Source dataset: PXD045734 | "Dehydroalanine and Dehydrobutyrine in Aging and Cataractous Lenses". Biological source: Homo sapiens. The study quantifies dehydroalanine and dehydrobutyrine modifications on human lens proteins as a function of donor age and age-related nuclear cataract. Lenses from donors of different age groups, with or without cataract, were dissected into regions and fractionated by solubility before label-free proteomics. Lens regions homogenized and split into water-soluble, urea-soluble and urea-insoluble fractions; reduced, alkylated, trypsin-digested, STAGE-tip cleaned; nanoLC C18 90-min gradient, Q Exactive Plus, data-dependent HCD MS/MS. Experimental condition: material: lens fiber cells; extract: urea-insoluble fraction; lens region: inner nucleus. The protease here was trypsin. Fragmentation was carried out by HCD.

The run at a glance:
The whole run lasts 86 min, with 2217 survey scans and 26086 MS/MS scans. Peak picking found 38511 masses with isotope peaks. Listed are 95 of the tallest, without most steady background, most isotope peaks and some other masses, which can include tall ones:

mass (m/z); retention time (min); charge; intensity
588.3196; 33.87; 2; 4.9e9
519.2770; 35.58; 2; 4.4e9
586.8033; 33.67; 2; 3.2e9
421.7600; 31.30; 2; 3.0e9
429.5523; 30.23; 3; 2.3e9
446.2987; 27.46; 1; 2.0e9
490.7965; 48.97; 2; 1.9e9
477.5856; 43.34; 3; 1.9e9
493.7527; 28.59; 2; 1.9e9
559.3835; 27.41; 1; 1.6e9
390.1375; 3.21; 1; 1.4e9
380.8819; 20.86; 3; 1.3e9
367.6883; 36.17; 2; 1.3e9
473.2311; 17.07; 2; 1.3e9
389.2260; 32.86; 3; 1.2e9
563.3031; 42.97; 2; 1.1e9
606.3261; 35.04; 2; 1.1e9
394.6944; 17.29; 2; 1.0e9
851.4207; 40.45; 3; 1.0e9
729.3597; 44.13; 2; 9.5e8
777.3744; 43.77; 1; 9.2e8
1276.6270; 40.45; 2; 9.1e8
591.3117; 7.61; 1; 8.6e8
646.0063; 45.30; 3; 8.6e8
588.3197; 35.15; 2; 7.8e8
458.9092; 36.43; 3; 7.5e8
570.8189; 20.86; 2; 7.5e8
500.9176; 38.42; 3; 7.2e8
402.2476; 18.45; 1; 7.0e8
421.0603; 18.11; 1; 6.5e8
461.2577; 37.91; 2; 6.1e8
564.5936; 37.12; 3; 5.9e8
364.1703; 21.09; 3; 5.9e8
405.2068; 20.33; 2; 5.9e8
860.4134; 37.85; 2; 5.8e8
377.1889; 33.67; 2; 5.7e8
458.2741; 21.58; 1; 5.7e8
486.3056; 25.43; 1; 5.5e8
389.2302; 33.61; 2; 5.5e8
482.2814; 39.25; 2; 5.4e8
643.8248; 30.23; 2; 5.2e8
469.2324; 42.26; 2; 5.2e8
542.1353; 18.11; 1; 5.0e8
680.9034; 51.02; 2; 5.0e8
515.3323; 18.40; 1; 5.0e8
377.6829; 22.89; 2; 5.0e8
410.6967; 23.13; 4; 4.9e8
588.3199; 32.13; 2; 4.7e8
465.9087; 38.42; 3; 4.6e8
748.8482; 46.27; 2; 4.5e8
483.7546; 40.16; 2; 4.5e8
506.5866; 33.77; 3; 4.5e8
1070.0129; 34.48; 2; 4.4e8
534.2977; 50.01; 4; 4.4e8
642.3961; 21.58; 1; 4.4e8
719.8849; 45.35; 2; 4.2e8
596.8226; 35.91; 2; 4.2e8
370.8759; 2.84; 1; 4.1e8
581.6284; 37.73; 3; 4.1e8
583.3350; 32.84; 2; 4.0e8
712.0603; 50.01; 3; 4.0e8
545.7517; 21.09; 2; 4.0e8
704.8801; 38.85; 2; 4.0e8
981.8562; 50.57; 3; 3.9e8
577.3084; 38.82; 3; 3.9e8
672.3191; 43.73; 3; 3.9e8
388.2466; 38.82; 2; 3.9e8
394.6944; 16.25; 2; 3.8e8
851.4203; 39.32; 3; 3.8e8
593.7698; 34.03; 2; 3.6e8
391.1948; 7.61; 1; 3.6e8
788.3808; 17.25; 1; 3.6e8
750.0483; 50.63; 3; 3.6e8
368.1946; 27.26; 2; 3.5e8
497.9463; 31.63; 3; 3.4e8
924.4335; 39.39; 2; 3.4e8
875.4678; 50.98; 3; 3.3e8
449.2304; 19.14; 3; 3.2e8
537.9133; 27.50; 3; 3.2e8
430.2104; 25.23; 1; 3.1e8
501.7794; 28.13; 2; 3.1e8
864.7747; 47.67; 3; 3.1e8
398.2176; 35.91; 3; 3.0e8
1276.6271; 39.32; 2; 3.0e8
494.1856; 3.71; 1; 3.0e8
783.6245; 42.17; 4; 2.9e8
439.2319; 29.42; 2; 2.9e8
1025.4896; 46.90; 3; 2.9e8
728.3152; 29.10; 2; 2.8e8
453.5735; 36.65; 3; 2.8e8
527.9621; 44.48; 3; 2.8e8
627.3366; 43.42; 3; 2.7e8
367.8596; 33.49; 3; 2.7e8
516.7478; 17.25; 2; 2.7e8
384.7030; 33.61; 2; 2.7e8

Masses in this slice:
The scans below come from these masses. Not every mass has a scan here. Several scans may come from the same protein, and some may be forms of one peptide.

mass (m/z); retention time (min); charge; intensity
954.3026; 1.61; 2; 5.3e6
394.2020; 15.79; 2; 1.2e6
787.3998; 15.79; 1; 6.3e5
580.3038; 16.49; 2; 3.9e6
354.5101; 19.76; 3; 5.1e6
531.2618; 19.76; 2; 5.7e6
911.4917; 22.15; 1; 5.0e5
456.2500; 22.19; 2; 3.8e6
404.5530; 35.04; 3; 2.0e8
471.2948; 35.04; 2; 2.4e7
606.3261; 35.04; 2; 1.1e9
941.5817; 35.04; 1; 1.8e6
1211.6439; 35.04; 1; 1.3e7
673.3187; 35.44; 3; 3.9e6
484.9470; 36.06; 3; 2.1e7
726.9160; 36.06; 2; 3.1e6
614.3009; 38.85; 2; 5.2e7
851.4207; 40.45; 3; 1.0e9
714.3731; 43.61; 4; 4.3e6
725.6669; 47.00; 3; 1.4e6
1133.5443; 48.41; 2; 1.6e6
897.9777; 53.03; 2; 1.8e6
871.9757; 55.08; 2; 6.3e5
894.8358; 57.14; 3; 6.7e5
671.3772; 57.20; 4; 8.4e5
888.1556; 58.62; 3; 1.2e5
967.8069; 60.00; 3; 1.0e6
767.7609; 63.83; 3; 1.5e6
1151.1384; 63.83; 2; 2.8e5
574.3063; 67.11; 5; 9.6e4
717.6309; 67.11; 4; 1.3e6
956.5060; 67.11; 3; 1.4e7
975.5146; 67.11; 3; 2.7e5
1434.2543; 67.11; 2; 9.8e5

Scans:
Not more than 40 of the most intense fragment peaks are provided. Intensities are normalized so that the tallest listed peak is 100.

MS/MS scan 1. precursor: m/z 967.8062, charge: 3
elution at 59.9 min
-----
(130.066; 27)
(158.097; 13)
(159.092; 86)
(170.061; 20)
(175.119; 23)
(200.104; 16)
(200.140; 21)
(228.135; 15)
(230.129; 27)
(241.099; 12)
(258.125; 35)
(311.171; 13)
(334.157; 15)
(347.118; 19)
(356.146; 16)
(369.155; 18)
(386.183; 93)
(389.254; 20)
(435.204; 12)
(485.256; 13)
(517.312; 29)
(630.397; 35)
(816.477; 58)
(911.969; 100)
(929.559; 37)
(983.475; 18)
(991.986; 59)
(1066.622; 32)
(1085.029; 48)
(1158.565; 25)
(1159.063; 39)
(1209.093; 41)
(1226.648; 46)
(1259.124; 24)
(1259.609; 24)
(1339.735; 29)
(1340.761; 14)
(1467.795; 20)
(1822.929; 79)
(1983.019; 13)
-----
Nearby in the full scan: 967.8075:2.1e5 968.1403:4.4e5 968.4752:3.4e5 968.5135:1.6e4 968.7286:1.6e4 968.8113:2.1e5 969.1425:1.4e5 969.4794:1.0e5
Candidate peptides:
1. WAQVTFWC(cam)PEEQLC(cam)HLWLQTLR	0.99
Annotated peaks:
-----
(130.066; 27) ?
(158.097; 13) ?
(159.092; 86) W immonium
(170.061; 20) ?
(175.119; 23) y1
(200.104; 16) internal-AQ
(200.140; 21) internal-QV-CO
(228.135; 15) internal-QV
(230.129; 27) a2
(241.099; 12) ?
(258.125; 35) b2
(311.171; 13) ?
(334.157; 15) internal-FW
(347.118; 19) internal-WC(cam)
(356.146; 16) internal-PEE
(369.155; 18) b3-NH3
(386.183; 93) b3
(389.254; 20) y3
(435.204; 12) internal-TFW
(485.256; 13) b4
(517.312; 29) y4
(630.397; 35) y5
(816.477; 58) y6
(911.969; 100) y14^2
(929.559; 37) y7
(983.475; 18) y15-NH3^2
(991.986; 59) y15^2
(1066.622; 32) y8
(1085.029; 48) y16^2
(1158.565; 25) y17^2
(1159.063; 39) y17^2+i
(1209.093; 41) y18^2
(1226.648; 46) y9
(1259.124; 24) ?
(1259.609; 24) ?
(1339.735; 29) y10
(1340.761; 14) ?
(1467.795; 20) y11
(1822.929; 79) y14
(1983.019; 13) ?
-----

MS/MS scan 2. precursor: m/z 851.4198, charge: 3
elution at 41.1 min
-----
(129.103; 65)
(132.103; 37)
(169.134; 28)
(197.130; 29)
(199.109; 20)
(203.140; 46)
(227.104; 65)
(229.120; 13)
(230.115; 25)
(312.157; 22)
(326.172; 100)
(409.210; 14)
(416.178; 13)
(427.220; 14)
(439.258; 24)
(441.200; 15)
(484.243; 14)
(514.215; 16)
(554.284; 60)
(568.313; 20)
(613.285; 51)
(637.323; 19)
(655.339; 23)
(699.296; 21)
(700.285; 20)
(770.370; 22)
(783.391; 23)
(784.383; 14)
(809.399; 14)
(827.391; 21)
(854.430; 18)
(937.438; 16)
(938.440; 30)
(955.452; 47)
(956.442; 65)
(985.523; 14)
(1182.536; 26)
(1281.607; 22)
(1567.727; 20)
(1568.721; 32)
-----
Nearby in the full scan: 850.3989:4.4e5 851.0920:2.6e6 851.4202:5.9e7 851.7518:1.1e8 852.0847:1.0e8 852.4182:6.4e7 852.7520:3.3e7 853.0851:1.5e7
Candidate peptides:
1. GAKPDVSN(deam)GQ(deam)PEVTGEPVELNTQAL	0.60
2. GAKPDVSN(deam)GQPEVTGEPVELN(deam)TQAL	0.15
3. GAKPDVSN(deam)GQPEVTGEPVELNTQ(deam)AL	0.10
The doubt is over which residue is modified.
Annotated peaks for the first candidate:
-----
(129.103; 65) ?
(132.103; 37) y1
(169.134; 28) ?
(197.130; 29) ?
(199.109; 20) ?
(203.140; 46) y2
(227.104; 65) ?
(229.120; 13) ?
(230.115; 25) ?
(312.157; 22) internal-PDV
(326.172; 100) internal-PEV
(409.210; 14) ?
(416.178; 13) ?
(427.220; 14) internal-PEVT
(439.258; 24) internal-PVEL
(441.200; 15) ?
(484.243; 14) internal-PEVTG
(514.215; 16) internal-PDVSN(deam)
(554.284; 60) ?
(568.313; 20) b6
(613.285; 51) internal-PEVTGE
(637.323; 19) ?
(655.339; 23) b7
(699.296; 21) ?
(700.285; 20) ?
(770.370; 22) b8
(783.391; 23) ?
(784.383; 14) ?
(809.399; 14) ?
(827.391; 21) b9
(854.430; 18) ?
(937.438; 16) ?
(938.440; 30) b10-H2O
(955.452; 47) ?
(956.442; 65) b10
(985.523; 14) ?
(1182.536; 26) b12
(1281.607; 22) b13
(1567.727; 20) ?
(1568.721; 32) b16
-----

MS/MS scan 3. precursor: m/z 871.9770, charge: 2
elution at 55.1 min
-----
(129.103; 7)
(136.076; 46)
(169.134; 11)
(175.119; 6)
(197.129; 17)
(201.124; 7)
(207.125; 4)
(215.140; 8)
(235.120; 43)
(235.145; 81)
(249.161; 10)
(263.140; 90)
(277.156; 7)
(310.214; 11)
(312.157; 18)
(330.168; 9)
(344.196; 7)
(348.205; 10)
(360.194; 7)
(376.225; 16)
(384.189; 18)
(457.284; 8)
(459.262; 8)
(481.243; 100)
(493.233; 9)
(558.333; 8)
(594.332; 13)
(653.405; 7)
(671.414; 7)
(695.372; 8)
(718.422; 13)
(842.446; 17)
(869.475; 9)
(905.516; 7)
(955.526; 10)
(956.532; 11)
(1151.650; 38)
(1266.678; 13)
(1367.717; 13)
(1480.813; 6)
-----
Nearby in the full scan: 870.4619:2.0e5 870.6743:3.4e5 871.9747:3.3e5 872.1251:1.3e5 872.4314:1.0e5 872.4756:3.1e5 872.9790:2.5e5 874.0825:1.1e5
Candidate peptides:
1. VYLTDPVLFTLPHID	0.99
Annotated peaks:
-----
(129.103; 7) ?
(136.076; 46) Y immonium
(169.134; 11) internal-PV-CO
(175.119; 6) ?
(197.129; 17) internal-PV
(201.124; 7) ?
(207.125; 4) internal-PH-CO
(215.140; 8) internal-LT
(235.120; 43) internal-PH
(235.145; 81) a2
(249.161; 10) internal-YL-CO
(263.140; 90) b2
(277.156; 7) internal-YL
(310.214; 11) internal-PVL
(312.157; 18) internal-DPV
(330.168; 9) internal-LTD
(344.196; 7) ?
(348.205; 10) internal-LPH
(360.194; 7) ?
(376.225; 16) b3
(384.189; 18) y3
(457.284; 8) internal-PVLF
(459.262; 8) b4-H2O
(481.243; 100) y4
(493.233; 9) internal-YLTD
(558.333; 8) internal-PVLFT
(594.332; 13) y5
(653.405; 7) ?
(671.414; 7) internal-PVLFTL
(695.372; 8) y6
(718.422; 13) ?
(842.446; 17) y7
(869.475; 9) ?
(905.516; 7) ?
(955.526; 10) y8
(956.532; 11) y8+i
(1151.650; 38) y10
(1266.678; 13) y11
(1367.717; 13) y12
(1480.813; 6) y13
-----

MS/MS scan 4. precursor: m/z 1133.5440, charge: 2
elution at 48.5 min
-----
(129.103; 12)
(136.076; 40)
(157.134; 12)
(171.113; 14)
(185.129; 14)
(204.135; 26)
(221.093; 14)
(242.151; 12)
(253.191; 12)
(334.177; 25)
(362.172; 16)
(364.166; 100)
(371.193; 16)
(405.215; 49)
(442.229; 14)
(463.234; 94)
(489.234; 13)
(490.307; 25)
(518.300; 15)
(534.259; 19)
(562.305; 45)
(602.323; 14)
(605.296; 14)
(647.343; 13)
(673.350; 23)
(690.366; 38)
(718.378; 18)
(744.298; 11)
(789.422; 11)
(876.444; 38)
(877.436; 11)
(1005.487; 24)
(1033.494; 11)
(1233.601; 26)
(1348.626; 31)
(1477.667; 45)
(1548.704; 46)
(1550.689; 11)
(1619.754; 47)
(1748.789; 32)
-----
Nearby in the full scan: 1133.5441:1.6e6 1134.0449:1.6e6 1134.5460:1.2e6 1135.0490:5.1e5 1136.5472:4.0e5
Candidate peptides:
1. ALYGLEAAEDVEEWQVVC(cam)GK	0.99
Annotated peaks:
-----
(129.103; 12) y1-H2O
(136.076; 40) Y immonium
(157.134; 12) a2
(171.113; 14) internal-GL
(185.129; 14) b2
(204.135; 26) y2
(221.093; 14) internal-YG
(242.151; 12) ?
(253.191; 12) ?
(334.177; 25) internal-LYG
(362.172; 16) ?
(364.166; 100) y3
(371.193; 16) internal-GLEA
(405.215; 49) b4
(442.229; 14) ?
(463.234; 94) y4
(489.234; 13) ?
(490.307; 25) a5
(518.300; 15) b5
(534.259; 19) ?
(562.305; 45) y5
(602.323; 14) ?
(605.296; 14) ?
(647.343; 13) b6
(673.350; 23) ?
(690.366; 38) y6
(718.378; 18) b7
(744.298; 11) ?
(789.422; 11) b8
(876.444; 38) y7
(877.436; 11) ?
(1005.487; 24) y8
(1033.494; 11) b10
(1233.601; 26) y10
(1348.626; 31) y11
(1477.667; 45) y12
(1548.704; 46) y13
(1550.689; 11) ?
(1619.754; 47) y14
(1748.789; 32) y15
-----

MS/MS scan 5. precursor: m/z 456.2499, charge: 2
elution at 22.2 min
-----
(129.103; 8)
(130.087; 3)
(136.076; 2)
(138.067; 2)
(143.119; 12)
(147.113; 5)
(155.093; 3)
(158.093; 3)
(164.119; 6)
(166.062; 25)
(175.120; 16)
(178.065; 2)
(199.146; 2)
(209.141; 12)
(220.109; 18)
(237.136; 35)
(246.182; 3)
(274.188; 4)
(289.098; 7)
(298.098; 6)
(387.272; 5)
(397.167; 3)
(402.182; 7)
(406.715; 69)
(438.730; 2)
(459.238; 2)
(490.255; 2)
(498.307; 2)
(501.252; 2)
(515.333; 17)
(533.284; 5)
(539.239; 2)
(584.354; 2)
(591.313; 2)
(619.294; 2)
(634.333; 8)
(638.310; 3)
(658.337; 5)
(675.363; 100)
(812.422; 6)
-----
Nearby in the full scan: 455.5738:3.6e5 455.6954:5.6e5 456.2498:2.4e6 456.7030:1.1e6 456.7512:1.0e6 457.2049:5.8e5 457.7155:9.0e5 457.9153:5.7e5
Candidate peptides:
1. VHC(cam)QLVR	0.99
Annotated peaks:
-----
(129.103; 8) ?
(130.087; 3) ?
(136.076; 2) ?
(138.067; 2) ?
(143.119; 12) ?
(147.113; 5) ?
(155.093; 3) ?
(158.093; 3) y1-NH3
(164.119; 6) ?
(166.062; 25) ?
(175.120; 16) y1
(178.065; 2) ?
(199.146; 2) ?
(209.141; 12) a2
(220.109; 18) ?
(237.136; 35) b2
(246.182; 3) ?
(274.188; 4) y2
(289.098; 7) internal-C(cam)Q
(298.098; 6) internal-HC(cam)
(387.272; 5) y3
(397.167; 3) b3
(402.182; 7) internal-C(cam)QL
(406.715; 69) y6^2
(438.730; 2) ?
(459.238; 2) ?
(490.255; 2) ?
(498.307; 2) y4-NH3
(501.252; 2) internal-C(cam)QLV
(515.333; 17) y4
(533.284; 5) ?
(539.239; 2) internal-HC(cam)QL
(584.354; 2) ?
(591.313; 2) ?
(619.294; 2) ?
(634.333; 8) ?
(638.310; 3) b5
(658.337; 5) y5-NH3
(675.363; 100) y5
(812.422; 6) y6
-----

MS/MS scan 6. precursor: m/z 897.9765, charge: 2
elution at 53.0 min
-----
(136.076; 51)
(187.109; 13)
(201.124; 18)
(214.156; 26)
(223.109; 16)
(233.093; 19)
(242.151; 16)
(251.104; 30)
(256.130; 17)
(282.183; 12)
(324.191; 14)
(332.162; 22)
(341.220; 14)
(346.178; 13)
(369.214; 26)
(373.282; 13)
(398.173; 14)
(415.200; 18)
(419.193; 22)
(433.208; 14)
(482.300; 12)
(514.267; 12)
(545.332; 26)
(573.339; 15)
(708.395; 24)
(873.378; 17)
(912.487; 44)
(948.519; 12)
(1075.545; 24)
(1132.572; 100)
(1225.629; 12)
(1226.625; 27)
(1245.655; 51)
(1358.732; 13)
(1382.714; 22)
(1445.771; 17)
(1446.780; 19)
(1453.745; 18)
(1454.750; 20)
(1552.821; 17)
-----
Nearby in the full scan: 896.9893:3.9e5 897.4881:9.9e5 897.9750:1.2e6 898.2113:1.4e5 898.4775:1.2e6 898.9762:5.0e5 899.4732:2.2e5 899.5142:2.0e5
Candidate peptides:
1. YSVSLLGYGFYGDIIK	0.99
Annotated peaks:
-----
(136.076; 51) Y immonium
(187.109; 13) internal-SV
(201.124; 18) internal-SL
(214.156; 26) ?
(223.109; 16) a2
(233.093; 19) b2-H2O
(242.151; 16) ?
(251.104; 30) b2
(256.130; 17) ?
(282.183; 12) ?
(324.191; 14) ?
(332.162; 22) b3-H2O
(341.220; 14) ?
(346.178; 13) ?
(369.214; 26) ?
(373.282; 13) y3
(398.173; 14) ?
(415.200; 18) ?
(419.193; 22) b4-H2O
(433.208; 14) ?
(482.300; 12) ?
(514.267; 12) ?
(545.332; 26) y5
(573.339; 15) ?
(708.395; 24) y6
(873.378; 17) ?
(912.487; 44) y8
(948.519; 12) ?
(1075.545; 24) y9
(1132.572; 100) y10
(1225.629; 12) ?
(1226.625; 27) ?
(1245.655; 51) y11
(1358.732; 13) y12
(1382.714; 22) ?
(1445.771; 17) y13
(1446.780; 19) y13+i
(1453.745; 18) ?
(1454.750; 20) ?
(1552.821; 17) ?
-----
Another precursor seems to contribute: QIVAGVNYFLDVELGR [z=2] - b2 = 242.151, b3 = 341.220, y5 = 573.339, y8 = 948.519, y10 = 1225.629

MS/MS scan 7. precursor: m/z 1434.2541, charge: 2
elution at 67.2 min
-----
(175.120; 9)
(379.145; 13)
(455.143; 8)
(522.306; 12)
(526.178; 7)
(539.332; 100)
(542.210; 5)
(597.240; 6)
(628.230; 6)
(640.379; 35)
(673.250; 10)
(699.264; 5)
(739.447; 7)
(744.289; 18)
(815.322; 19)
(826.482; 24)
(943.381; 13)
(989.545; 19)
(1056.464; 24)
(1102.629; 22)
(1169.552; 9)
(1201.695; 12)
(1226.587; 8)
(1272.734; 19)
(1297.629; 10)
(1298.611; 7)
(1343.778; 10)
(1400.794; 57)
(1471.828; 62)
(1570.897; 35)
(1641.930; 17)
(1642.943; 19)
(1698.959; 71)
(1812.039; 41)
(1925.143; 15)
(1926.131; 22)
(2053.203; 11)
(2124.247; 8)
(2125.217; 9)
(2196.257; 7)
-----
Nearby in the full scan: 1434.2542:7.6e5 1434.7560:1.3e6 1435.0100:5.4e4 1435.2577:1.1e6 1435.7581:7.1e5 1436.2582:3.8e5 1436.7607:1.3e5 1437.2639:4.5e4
Candidate peptides:
1. AFC(cam)YMAAQLLGAVAGAAVLYSVTPPAVR	0.99
Annotated peaks:
-----
(175.120; 9) y1
(379.145; 13) b3
(455.143; 8) internal-C(cam)YM
(522.306; 12) y5-NH3
(526.178; 7) internal-C(cam)YMA
(539.332; 100) y5
(542.210; 5) b4
(597.240; 6) ?
(628.230; 6) ?
(640.379; 35) y6
(673.250; 10) b5
(699.264; 5) ?
(739.447; 7) y7
(744.289; 18) b6
(815.322; 19) b7
(826.482; 24) y8
(943.381; 13) b8
(989.545; 19) y9
(1056.464; 24) b9
(1102.629; 22) y10
(1169.552; 9) b10
(1201.695; 12) y11
(1226.587; 8) b11
(1272.734; 19) y12
(1297.629; 10) b12
(1298.611; 7) ?
(1343.778; 10) y13
(1400.794; 57) y14
(1471.828; 62) y15
(1570.897; 35) y16
(1641.930; 17) y17
(1642.943; 19) y17+i
(1698.959; 71) y18
(1812.039; 41) y19
(1925.143; 15) y20
(1926.131; 22) y20+i
(2053.203; 11) y21
(2124.247; 8) y22
(2125.217; 9) ?
(2196.257; 7) ?
-----

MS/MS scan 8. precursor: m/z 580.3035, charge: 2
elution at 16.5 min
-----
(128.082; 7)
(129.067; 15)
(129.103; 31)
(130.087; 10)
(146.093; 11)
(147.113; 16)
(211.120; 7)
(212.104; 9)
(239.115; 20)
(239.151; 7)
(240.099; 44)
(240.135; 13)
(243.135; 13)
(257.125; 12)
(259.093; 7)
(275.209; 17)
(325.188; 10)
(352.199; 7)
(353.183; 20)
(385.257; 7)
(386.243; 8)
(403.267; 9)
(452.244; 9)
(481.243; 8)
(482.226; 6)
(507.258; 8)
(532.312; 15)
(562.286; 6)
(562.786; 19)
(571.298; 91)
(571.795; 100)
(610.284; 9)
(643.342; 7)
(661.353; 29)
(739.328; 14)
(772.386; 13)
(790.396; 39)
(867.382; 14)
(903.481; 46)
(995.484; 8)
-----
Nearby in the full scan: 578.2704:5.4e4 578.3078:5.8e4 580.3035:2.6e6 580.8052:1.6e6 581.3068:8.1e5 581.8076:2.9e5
Candidate peptides:
1. QQLEEEQKK	0.99
Annotated peaks:
-----
(128.082; 7) ?
(129.067; 15) ?
(129.103; 31) y1-H2O
(130.087; 10) y1-NH3
(146.093; 11) ?
(147.113; 16) y1
(211.120; 7) ?
(212.104; 9) ?
(239.115; 20) b2-H2O
(239.151; 7) ?
(240.099; 44) b2-NH3
(240.135; 13) ?
(243.135; 13) internal-LE
(257.125; 12) b2
(259.093; 7) internal-EE
(275.209; 17) y2
(325.188; 10) ?
(352.199; 7) b3-H2O
(353.183; 20) b3-NH3
(385.257; 7) y3-H2O
(386.243; 8) y3-NH3
(403.267; 9) y3
(452.244; 9) y7^2
(481.243; 8) b4-H2O
(482.226; 6) b4-NH3
(507.258; 8) ?
(532.312; 15) y4
(562.286; 6) ?
(562.786; 19) ?
(571.298; 91) parent-H2O^2
(571.795; 100) parent-NH3^2
(610.284; 9) b5-H2O
(643.342; 7) y5-H2O
(661.353; 29) y5
(739.328; 14) b6-H2O
(772.386; 13) y6-H2O
(790.396; 39) y6
(867.382; 14) b7-H2O
(903.481; 46) y7
(995.484; 8) b8-H2O
-----

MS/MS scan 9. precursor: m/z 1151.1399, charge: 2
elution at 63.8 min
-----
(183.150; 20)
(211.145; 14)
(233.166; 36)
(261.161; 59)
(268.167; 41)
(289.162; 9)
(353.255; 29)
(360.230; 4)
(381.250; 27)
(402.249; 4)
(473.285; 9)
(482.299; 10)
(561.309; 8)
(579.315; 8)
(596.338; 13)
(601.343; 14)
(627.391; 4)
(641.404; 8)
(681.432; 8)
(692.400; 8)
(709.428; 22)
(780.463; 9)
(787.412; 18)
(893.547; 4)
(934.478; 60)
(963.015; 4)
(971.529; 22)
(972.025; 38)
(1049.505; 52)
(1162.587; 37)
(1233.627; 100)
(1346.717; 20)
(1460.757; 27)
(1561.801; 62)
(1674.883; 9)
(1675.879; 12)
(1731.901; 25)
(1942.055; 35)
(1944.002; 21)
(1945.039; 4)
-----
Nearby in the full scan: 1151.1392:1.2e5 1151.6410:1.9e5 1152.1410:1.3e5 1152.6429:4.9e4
Candidate peptides:
1. FLVPLGITNIAIDFGEQALNR	0.99
Annotated peaks:
-----
(183.150; 20) internal-PL-CO
(211.145; 14) internal-PL
(233.166; 36) a2
(261.161; 59) b2
(268.167; 41) internal-PLG
(289.162; 9) y2
(353.255; 29) ?
(360.230; 4) b3
(381.250; 27) internal-PLGI
(402.249; 4) y3
(473.285; 9) y4
(482.299; 10) internal-PLGIT
(561.309; 8) ?
(579.315; 8) ?
(596.338; 13) internal-PLGITN
(601.343; 14) y5
(627.391; 4) b6
(641.404; 8) ?
(681.432; 8) ?
(692.400; 8) ?
(709.428; 22) ?
(780.463; 9) ?
(787.412; 18) y7
(893.547; 4) ?
(934.478; 60) y8
(963.015; 4) y18-NH3^2
(971.529; 22) y18^2
(972.025; 38) y18^2+i
(1049.505; 52) y9
(1162.587; 37) y10
(1233.627; 100) y11
(1346.717; 20) y12
(1460.757; 27) y13
(1561.801; 62) y14
(1674.883; 9) y15
(1675.879; 12) y15+i
(1731.901; 25) y16
(1942.055; 35) y18
(1944.002; 21) ?
(1945.039; 4) ?
-----

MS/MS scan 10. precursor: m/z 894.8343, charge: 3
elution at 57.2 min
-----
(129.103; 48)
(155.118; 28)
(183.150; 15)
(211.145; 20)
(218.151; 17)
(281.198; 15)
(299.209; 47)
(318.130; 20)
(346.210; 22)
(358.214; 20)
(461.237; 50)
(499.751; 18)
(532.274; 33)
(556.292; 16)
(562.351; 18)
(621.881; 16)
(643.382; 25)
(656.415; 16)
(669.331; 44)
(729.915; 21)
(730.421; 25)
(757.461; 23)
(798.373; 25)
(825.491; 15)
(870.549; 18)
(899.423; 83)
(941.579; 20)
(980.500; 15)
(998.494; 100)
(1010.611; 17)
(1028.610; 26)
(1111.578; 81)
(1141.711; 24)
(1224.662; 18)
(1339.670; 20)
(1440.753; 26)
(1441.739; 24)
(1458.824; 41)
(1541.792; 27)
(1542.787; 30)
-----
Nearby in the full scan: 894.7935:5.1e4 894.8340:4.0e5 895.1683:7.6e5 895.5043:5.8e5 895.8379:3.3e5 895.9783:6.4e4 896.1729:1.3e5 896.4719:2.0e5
Candidate peptides:
1. KVAPLFTLASITTDIIVTEHAN(deam)QAK	0.95
2. KVAPLFTLASITTDIIVTEHANQ(deam)AK	0.05
The doubt is over which residue is modified.
Annotated peaks for the first candidate:
-----
(129.103; 48) y1-H2O
(155.118; 28) ?
(183.150; 15) ?
(211.145; 20) b2-NH3
(218.151; 17) y2
(281.198; 15) b3-H2O
(299.209; 47) b3
(318.130; 20) internal-TTD
(346.210; 22) y3
(358.214; 20) internal-PLF
(461.237; 50) y4
(499.751; 18) y9^2
(532.274; 33) y5
(556.292; 16) y10^2
(562.351; 18) b11-H2O^2
(621.881; 16) b12^2
(643.382; 25) internal-PLFTLA
(656.415; 16) b6
(669.331; 44) y6
(729.915; 21) b14^2
(730.421; 25) b14^2+i
(757.461; 23) b7
(798.373; 25) y7
(825.491; 15) ?
(870.549; 18) b8
(899.423; 83) y8
(941.579; 20) b9
(980.500; 15) ?
(998.494; 100) y9
(1010.611; 17) b10-H2O
(1028.610; 26) b10
(1111.578; 81) y10
(1141.711; 24) b11
(1224.662; 18) y11
(1339.670; 20) y12
(1440.753; 26) y13
(1441.739; 24) ?
(1458.824; 41) b14
(1541.792; 27) y14
(1542.787; 30) y14+i
-----

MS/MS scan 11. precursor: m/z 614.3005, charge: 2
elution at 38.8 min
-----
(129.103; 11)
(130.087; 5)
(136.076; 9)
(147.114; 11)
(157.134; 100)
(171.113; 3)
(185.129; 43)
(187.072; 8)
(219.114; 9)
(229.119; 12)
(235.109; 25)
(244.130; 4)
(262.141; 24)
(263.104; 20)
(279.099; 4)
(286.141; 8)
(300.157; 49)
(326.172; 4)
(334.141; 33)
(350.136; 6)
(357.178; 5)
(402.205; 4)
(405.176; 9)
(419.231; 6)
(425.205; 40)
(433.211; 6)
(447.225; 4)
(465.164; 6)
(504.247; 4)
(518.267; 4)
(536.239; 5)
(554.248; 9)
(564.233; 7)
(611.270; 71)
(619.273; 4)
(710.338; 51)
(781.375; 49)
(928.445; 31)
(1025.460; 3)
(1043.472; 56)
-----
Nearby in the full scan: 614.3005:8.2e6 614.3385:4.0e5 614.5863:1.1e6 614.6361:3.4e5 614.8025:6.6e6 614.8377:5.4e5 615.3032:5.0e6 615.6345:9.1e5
Candidate peptides: no confident match

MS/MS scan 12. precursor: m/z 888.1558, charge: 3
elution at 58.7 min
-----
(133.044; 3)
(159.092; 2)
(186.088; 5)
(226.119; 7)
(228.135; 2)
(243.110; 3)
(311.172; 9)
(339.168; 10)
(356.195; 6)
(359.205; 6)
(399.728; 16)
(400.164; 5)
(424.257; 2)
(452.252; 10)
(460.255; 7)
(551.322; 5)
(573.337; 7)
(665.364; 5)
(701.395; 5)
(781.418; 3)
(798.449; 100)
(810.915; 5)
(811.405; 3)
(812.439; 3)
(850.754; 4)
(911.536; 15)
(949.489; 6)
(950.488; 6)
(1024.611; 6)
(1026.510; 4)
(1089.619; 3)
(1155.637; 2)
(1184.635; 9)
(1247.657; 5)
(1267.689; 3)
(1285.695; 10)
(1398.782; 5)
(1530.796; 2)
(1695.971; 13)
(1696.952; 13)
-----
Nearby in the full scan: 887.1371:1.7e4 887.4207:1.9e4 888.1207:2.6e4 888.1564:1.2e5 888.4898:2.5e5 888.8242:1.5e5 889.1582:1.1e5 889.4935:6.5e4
Candidate peptides:
1. QGGLLVN(deam)FHPSILTC(cam)LLPQLTSPR	0.90
Annotated peaks:
-----
(133.044; 3) C(cam) immonium
(159.092; 2) ?
(186.088; 5) b2
(226.119; 7) internal-PQ
(228.135; 2) internal-GGL
(243.110; 3) b3
(311.172; 9) ?
(339.168; 10) b4-NH3
(356.195; 6) b4
(359.205; 6) y3
(399.728; 16) y7^2
(400.164; 5) internal-N(deam)FH
(424.257; 2) ?
(452.252; 10) b5-NH3
(460.255; 7) y4
(551.322; 5) b6-NH3
(573.337; 7) y5
(665.364; 5) b7-H2O
(701.395; 5) y6
(781.418; 3) y7-NH3
(798.449; 100) y7
(810.915; 5) b15-H2O^2
(811.405; 3) b15-NH3^2
(812.439; 3) b8-H2O
(850.754; 4) ?
(911.536; 15) y8
(949.489; 6) b9-H2O
(950.488; 6) b9-NH3
(1024.611; 6) y9
(1026.510; 4) ?
(1089.619; 3) ?
(1155.637; 2) ?
(1184.635; 9) y10
(1247.657; 5) b12-NH3
(1267.689; 3) y23^2
(1285.695; 10) y11
(1398.782; 5) y12
(1530.796; 2) ?
(1695.971; 13) y15
(1696.952; 13) ?
-----

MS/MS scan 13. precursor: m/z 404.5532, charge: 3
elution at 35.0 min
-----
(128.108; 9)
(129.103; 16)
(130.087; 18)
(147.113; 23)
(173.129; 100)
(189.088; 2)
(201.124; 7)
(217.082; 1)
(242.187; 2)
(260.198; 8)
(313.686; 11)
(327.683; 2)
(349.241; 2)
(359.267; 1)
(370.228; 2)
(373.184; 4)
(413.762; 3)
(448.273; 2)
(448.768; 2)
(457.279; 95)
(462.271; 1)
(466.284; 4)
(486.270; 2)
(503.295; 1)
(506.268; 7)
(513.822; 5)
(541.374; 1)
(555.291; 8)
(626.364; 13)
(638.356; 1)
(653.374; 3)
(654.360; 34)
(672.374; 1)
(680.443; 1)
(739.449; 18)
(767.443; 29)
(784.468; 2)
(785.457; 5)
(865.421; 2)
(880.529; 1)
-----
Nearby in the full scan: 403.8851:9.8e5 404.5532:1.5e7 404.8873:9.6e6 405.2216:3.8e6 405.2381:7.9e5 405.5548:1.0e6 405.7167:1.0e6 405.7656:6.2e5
Candidate peptides:
1. SISERLS(ph)VLK	0.90
2. SIS(ph)ERLSVLK	0.05
The doubt is over which residue is modified.
Annotated peaks for the first candidate:
-----
(128.108; 9) ?
(129.103; 16) y1-H2O
(130.087; 18) y1-NH3
(147.113; 23) y1
(173.129; 100) a2
(189.088; 2) internal-SE-CO
(201.124; 7) b2
(217.082; 1) internal-SE
(242.187; 2) y2-H2O
(260.198; 8) y2
(313.686; 11) ?
(327.683; 2) ?
(349.241; 2) y6-H3PO4^2
(359.267; 1) y3
(370.228; 2) ?
(373.184; 4) internal-SER
(413.762; 3) y7-H3PO4^2
(448.273; 2) ?
(448.768; 2) ?
(457.279; 95) y8-H3PO4^2
(462.271; 1) ?
(466.284; 4) ?
(486.270; 2) internal-ISER
(503.295; 1) ?
(506.268; 7) y8^2
(513.822; 5) y9-H3PO4^2
(541.374; 1) y5-H3PO4
(555.291; 8) b5-H2O
(626.364; 13) ?
(638.356; 1) ?
(653.374; 3) ?
(654.360; 34) ?
(672.374; 1) ?
(680.443; 1) ?
(739.449; 18) ?
(767.443; 29) ?
(784.468; 2) ?
(785.457; 5) ?
(865.421; 2) ?
(880.529; 1) ?
-----

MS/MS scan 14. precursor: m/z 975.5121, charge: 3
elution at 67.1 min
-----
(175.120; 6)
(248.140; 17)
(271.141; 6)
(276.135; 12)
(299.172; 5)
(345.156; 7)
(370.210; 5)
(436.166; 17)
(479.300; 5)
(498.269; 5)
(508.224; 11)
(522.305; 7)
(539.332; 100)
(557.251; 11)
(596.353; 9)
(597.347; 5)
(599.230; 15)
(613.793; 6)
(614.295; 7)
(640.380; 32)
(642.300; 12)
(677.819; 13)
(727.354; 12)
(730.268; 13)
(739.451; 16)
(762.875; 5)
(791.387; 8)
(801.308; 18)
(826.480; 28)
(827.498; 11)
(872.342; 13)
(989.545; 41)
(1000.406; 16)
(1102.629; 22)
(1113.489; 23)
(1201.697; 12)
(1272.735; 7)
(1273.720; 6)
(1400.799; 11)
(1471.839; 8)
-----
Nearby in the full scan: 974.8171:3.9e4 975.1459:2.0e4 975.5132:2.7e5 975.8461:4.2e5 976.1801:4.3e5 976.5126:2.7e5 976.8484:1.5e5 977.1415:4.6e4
Relative to scan 7, this peptide measures about 57.02 Da heavier. Recurring here: that scan's y7, y8, y9, y10, y11, y12, y14 and y15. Shifted by that mass: scan 7's b3 to 436.166, b4 to 599.230, b5 to 730.268, b6 to 801.308, b7 to 872.342.
Candidate peptides:
1. (cam)-AFC(cam)YMAAQLLGAVAGAAVLYSVTPPAVR	0.70
Annotated peaks:
-----
(175.120; 6) y1
(248.140; 17) a2
(271.141; 6) internal-AAQ
(276.135; 12) b2
(299.172; 5) internal-GAVA
(345.156; 7) ?
(370.210; 5) ?
(436.166; 17) b3
(479.300; 5) ?
(498.269; 5) ?
(508.224; 11) ?
(522.305; 7) y5-NH3
(539.332; 100) y5
(557.251; 11) ?
(596.353; 9) ?
(597.347; 5) ?
(599.230; 15) b4
(613.793; 6) ?
(614.295; 7) ?
(640.380; 32) y6
(642.300; 12) ?
(677.819; 13) ?
(727.354; 12) ?
(730.268; 13) b5
(739.451; 16) y7
(762.875; 5) ?
(791.387; 8) ?
(801.308; 18) b6
(826.480; 28) y8
(827.498; 11) ?
(872.342; 13) b7
(989.545; 41) y9
(1000.406; 16) b8
(1102.629; 22) y10
(1113.489; 23) b9
(1201.697; 12) y11
(1272.735; 7) y12
(1273.720; 6) ?
(1400.799; 11) y14
(1471.839; 8) y15
-----

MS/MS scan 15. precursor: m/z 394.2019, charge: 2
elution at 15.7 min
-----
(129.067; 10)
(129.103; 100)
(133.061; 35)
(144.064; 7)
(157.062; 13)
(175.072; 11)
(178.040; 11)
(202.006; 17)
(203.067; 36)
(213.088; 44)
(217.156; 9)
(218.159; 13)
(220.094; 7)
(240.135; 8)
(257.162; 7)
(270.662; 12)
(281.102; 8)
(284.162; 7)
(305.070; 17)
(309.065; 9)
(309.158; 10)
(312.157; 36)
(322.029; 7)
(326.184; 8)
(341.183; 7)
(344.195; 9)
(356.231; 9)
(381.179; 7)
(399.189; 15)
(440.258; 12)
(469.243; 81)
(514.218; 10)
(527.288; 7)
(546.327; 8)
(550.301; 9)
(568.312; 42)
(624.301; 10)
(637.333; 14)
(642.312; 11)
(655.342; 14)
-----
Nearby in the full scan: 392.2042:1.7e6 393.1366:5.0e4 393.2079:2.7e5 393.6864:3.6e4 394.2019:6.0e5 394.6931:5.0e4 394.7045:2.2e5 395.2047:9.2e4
Candidate peptides:
1. GAKPDVSN	0.99
Annotated peaks:
-----
(129.067; 10) b2
(129.103; 100) ?
(133.061; 35) y1
(144.064; 7) ?
(157.062; 13) ?
(175.072; 11) ?
(178.040; 11) ?
(202.006; 17) ?
(203.067; 36) y2-NH3
(213.088; 44) internal-PD
(217.156; 9) ?
(218.159; 13) ?
(220.094; 7) y2
(240.135; 8) b3-NH3
(257.162; 7) b3
(270.662; 12) ?
(281.102; 8) ?
(284.162; 7) ?
(305.070; 17) ?
(309.065; 9) ?
(309.158; 10) ?
(312.157; 36) internal-PDV
(322.029; 7) ?
(326.184; 8) ?
(341.183; 7) internal-KPD
(344.195; 9) ?
(356.231; 9) ?
(381.179; 7) ?
(399.189; 15) internal-PDVS
(440.258; 12) ?
(469.243; 81) b5
(514.218; 10) y5-NH3
(527.288; 7) ?
(546.327; 8) ?
(550.301; 9) b6-H2O
(568.312; 42) b6
(624.301; 10) ?
(637.333; 14) b7-H2O
(642.312; 11) y6-NH3
(655.342; 14) b7
-----

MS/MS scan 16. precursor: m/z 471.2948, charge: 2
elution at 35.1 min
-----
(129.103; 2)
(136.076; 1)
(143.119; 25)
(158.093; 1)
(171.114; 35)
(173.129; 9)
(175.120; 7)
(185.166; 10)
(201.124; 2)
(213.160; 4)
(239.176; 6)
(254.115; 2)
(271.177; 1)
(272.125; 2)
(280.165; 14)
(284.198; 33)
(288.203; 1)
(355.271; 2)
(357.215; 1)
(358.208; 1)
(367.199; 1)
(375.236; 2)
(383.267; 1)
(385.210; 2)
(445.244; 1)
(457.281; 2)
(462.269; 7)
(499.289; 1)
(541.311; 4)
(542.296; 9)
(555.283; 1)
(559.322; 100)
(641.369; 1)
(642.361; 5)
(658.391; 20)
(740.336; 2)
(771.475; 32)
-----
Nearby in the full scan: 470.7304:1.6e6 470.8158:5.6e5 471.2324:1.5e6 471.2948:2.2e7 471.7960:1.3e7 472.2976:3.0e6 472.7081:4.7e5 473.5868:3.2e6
Candidate peptides:
1. AVLVPSSLR	0.99
Annotated peaks:
-----
(129.103; 2) ?
(136.076; 1) ?
(143.119; 25) a2
(158.093; 1) y1-NH3
(171.114; 35) b2
(173.129; 9) internal-SL-CO
(175.120; 7) y1
(185.166; 10) internal-VL-CO
(201.124; 2) internal-SL
(213.160; 4) internal-VL
(239.176; 6) ?
(254.115; 2) internal-PSS-H2O
(271.177; 1) y2-NH3
(272.125; 2) internal-PSS
(280.165; 14) y5^2
(284.198; 33) b3
(288.203; 1) y2
(355.271; 2) a4
(357.215; 1) ?
(358.208; 1) y3-NH3
(367.199; 1) ?
(375.236; 2) y3
(383.267; 1) b4
(385.210; 2) internal-PSSL
(445.244; 1) y4-NH3
(457.281; 2) ?
(462.269; 7) y4
(499.289; 1) ?
(541.311; 4) y5-H2O
(542.296; 9) y5-NH3
(555.283; 1) ?
(559.322; 100) y5
(641.369; 1) y6-NH3
(642.361; 5) ?
(658.391; 20) y6
(740.336; 2) ?
(771.475; 32) y7
-----

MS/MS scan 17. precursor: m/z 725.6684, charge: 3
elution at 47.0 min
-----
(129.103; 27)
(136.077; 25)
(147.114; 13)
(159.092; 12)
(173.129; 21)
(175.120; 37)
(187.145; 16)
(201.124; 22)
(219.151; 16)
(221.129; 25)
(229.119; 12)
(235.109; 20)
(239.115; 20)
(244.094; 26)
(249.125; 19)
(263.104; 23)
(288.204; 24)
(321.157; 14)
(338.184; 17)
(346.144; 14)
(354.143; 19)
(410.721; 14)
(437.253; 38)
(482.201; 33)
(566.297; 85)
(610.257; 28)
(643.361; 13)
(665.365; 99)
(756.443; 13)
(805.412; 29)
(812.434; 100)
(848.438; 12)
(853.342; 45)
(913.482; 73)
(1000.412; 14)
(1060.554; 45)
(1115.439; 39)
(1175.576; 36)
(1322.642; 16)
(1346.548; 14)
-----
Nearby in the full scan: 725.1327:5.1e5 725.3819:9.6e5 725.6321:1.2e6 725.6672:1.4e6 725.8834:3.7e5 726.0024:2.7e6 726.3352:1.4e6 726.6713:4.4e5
Candidate peptides:
1. HTN(deam)QQDQFDFTFVEVYR	0.90
2. HTNQ(deam)QDQFDFTFVEVYR	0.05
The doubt is over which residue is modified.
Annotated peaks for the first candidate:
-----
(129.103; 27) ?
(136.077; 25) Y immonium
(147.114; 13) ?
(159.092; 12) ?
(173.129; 21) ?
(175.120; 37) y1
(187.145; 16) ?
(201.124; 22) internal-VE-CO
(219.151; 16) ?
(221.129; 25) internal-FT-CO
(229.119; 12) internal-VE
(235.109; 20) internal-FD-CO
(239.115; 20) b2
(244.094; 26) internal-N(deam)Q
(249.125; 19) internal-FT
(263.104; 23) internal-FD
(288.204; 24) ?
(321.157; 14) y2-NH3
(338.184; 17) y2
(346.144; 14) ?
(354.143; 19) b3
(410.721; 14) ?
(437.253; 38) y3
(482.201; 33) b4
(566.297; 85) y4
(610.257; 28) b5
(643.361; 13) ?
(665.365; 99) y5
(756.443; 13) ?
(805.412; 29) ?
(812.434; 100) y6
(848.438; 12) ?
(853.342; 45) b7
(913.482; 73) y7
(1000.412; 14) b8
(1060.554; 45) y8
(1115.439; 39) b9
(1175.576; 36) y9
(1322.642; 16) y10
(1346.548; 14) ?
-----

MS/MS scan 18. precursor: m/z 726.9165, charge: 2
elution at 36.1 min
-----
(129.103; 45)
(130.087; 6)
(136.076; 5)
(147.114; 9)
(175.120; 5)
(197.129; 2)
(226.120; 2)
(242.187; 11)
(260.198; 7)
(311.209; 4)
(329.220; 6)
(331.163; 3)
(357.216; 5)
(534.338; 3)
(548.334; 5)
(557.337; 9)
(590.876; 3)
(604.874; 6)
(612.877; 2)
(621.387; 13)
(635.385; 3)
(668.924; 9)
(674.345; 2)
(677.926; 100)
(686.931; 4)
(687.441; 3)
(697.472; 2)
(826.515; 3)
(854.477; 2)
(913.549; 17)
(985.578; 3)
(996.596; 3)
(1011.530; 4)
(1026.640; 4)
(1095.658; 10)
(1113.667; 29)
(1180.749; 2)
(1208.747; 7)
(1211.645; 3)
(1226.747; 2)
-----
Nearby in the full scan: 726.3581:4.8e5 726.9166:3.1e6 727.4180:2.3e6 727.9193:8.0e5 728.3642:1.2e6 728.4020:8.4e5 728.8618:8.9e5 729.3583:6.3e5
Candidate peptides:
1. LKSISERLS(ph)VLK	0.90
Annotated peaks:
-----
(129.103; 45) y1-H2O
(130.087; 6) y1-NH3
(136.076; 5) ?
(147.114; 9) y1
(175.120; 5) ?
(197.129; 2) ?
(226.120; 2) ?
(242.187; 11) b2
(260.198; 7) y2
(311.209; 4) b3-H2O
(329.220; 6) b3
(331.163; 3) ?
(357.216; 5) ?
(534.338; 3) ?
(548.334; 5) b10-H3PO4^2
(557.337; 9) y10-H3PO4^2
(590.876; 3) ?
(604.874; 6) b11-H3PO4^2
(612.877; 2) ?
(621.387; 13) y11-H3PO4^2
(635.385; 3) ?
(668.924; 9) ?
(674.345; 2) ?
(677.926; 100) parent-H3PO4^2
(686.931; 4) ?
(687.441; 3) ?
(697.472; 2) y6-H3PO4
(826.515; 3) y7-H3PO4
(854.477; 2) ?
(913.549; 17) y8-H3PO4
(985.578; 3) ?
(996.596; 3) b9-H3PO4
(1011.530; 4) y8
(1026.640; 4) y9-H3PO4
(1095.658; 10) b10-H3PO4
(1113.667; 29) y10-H3PO4
(1180.749; 2) ?
(1208.747; 7) b11-H3PO4
(1211.645; 3) y10
(1226.747; 2) ?
-----

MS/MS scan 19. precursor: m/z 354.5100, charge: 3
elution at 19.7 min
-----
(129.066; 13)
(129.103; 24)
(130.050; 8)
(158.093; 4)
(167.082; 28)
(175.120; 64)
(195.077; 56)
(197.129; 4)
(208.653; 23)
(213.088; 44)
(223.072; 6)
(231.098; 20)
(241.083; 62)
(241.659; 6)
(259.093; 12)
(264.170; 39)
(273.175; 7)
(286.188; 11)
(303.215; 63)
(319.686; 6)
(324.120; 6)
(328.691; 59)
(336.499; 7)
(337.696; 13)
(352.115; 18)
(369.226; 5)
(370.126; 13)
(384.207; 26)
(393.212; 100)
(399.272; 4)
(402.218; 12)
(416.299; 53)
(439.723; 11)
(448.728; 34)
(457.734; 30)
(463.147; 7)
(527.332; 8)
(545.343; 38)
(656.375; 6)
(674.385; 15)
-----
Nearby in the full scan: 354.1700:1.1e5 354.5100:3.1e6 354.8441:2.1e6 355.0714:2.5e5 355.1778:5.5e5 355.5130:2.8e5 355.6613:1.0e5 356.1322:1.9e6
Candidate peptides:
1. EEEEELKR	0.99
Annotated peaks:
-----
(129.066; 13) ?
(129.103; 24) ?
(130.050; 8) ?
(158.093; 4) y1-NH3
(167.082; 28) ?
(175.120; 64) y1
(195.077; 56) ?
(197.129; 4) ?
(208.653; 23) y3^2
(213.088; 44) ?
(223.072; 6) ?
(231.098; 20) a2
(241.083; 62) b2-H2O
(241.659; 6) ?
(259.093; 12) b2
(264.170; 39) y4-H2O^2
(273.175; 7) y4^2
(286.188; 11) y2-NH3
(303.215; 63) y2
(319.686; 6) ?
(324.120; 6) ?
(328.691; 59) y5-H2O^2
(336.499; 7) ?
(337.696; 13) y5^2
(352.115; 18) ?
(369.226; 5) ?
(370.126; 13) b3-H2O
(384.207; 26) ?
(393.212; 100) y6-H2O^2
(399.272; 4) y3-NH3
(402.218; 12) y6^2
(416.299; 53) y3
(439.723; 11) ?
(448.728; 34) ?
(457.734; 30) y7-H2O^2
(463.147; 7) ?
(527.332; 8) y4-H2O
(545.343; 38) y4
(656.375; 6) y5-H2O
(674.385; 15) y5
-----

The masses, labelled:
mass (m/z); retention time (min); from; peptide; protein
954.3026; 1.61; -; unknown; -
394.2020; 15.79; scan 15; GAKPDVSN; MIP
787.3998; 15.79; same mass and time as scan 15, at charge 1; GAKPDVSN; MIP
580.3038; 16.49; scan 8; QQLEEEQKK; CERK
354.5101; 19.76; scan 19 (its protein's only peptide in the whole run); EEEEELKR; BARGIN (or a close relative) (rests on one peptide)
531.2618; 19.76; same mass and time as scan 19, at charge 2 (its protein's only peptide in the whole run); EEEEELKR; BARGIN (or a close relative) (rests on one peptide)
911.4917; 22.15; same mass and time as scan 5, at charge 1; VHC(cam)QLVR; CERK
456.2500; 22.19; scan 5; VHC(cam)QLVR; CERK
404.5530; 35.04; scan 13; SISERLS(ph)VLK (site uncertain); MIP
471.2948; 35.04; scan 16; AVLVPSSLR; CERK
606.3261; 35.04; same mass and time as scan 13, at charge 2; SISERLS(ph)VLK (site uncertain); MIP
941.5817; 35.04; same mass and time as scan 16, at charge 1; AVLVPSSLR; CERK
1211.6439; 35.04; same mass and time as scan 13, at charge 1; SISERLS(ph)VLK (site uncertain); MIP
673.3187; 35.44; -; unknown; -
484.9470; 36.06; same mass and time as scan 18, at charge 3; LKSISERLS(ph)VLK; MIP
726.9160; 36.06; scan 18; LKSISERLS(ph)VLK; MIP
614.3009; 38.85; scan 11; unknown; -
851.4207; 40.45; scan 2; GAKPDVSN(deam)GQ(deam)PEVTGEPVELNTQAL (site uncertain); MIP
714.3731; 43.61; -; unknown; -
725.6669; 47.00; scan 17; HTN(deam)QQDQFDFTFVEVYR (site uncertain); CERK
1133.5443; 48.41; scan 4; ALYGLEAAEDVEEWQVVC(cam)GK; CERK
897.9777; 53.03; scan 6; YSVSLLGYGFYGDIIK; CERK
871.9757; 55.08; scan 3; VYLTDPVLFTLPHID; ADGRL2
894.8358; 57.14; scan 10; KVAPLFTLASITTDIIVTEHAN(deam)QAK (site uncertain); CERK
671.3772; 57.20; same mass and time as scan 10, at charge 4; KVAPLFTLASITTDIIVTEHAN(deam)QAK (site uncertain); CERK
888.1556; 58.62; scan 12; QGGLLVN(deam)FHPSILTC(cam)LLPQLTSPR; CAND1
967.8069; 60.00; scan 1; WAQVTFWC(cam)PEEQLC(cam)HLWLQTLR; CERK
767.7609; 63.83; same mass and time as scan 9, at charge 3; FLVPLGITNIAIDFGEQALNR; ANKH
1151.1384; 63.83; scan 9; FLVPLGITNIAIDFGEQALNR; ANKH
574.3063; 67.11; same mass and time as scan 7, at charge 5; AFC(cam)YMAAQLLGAVAGAAVLYSVTPPAVR; MIP
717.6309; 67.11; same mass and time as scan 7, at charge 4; AFC(cam)YMAAQLLGAVAGAAVLYSVTPPAVR; MIP
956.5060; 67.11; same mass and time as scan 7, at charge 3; AFC(cam)YMAAQLLGAVAGAAVLYSVTPPAVR; MIP
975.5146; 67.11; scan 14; (cam)-AFC(cam)YMAAQLLGAVAGAAVLYSVTPPAVR (uncertain); MIP, if the peptide is right
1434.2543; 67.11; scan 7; AFC(cam)YMAAQLLGAVAGAAVLYSVTPPAVR; MIP

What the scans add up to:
- Scans 1, 4, 5, 6, 8, 10, 16 and 17: 8 peptides of Ceramide kinase (CERK, Q8TCT0). These scans cover residues 99-120, 153-177, 224-232, 283-298, 359-387, 438-454 and 515-521 of its 537 residues.
- Scans 2, 7, 13, 15 and 18: 5 peptides of Lens fiber major intrinsic protein (MIP, P30301). These scans cover residues 86-113 and 227-263 of its 263 residues. Scan 14 may belong here too.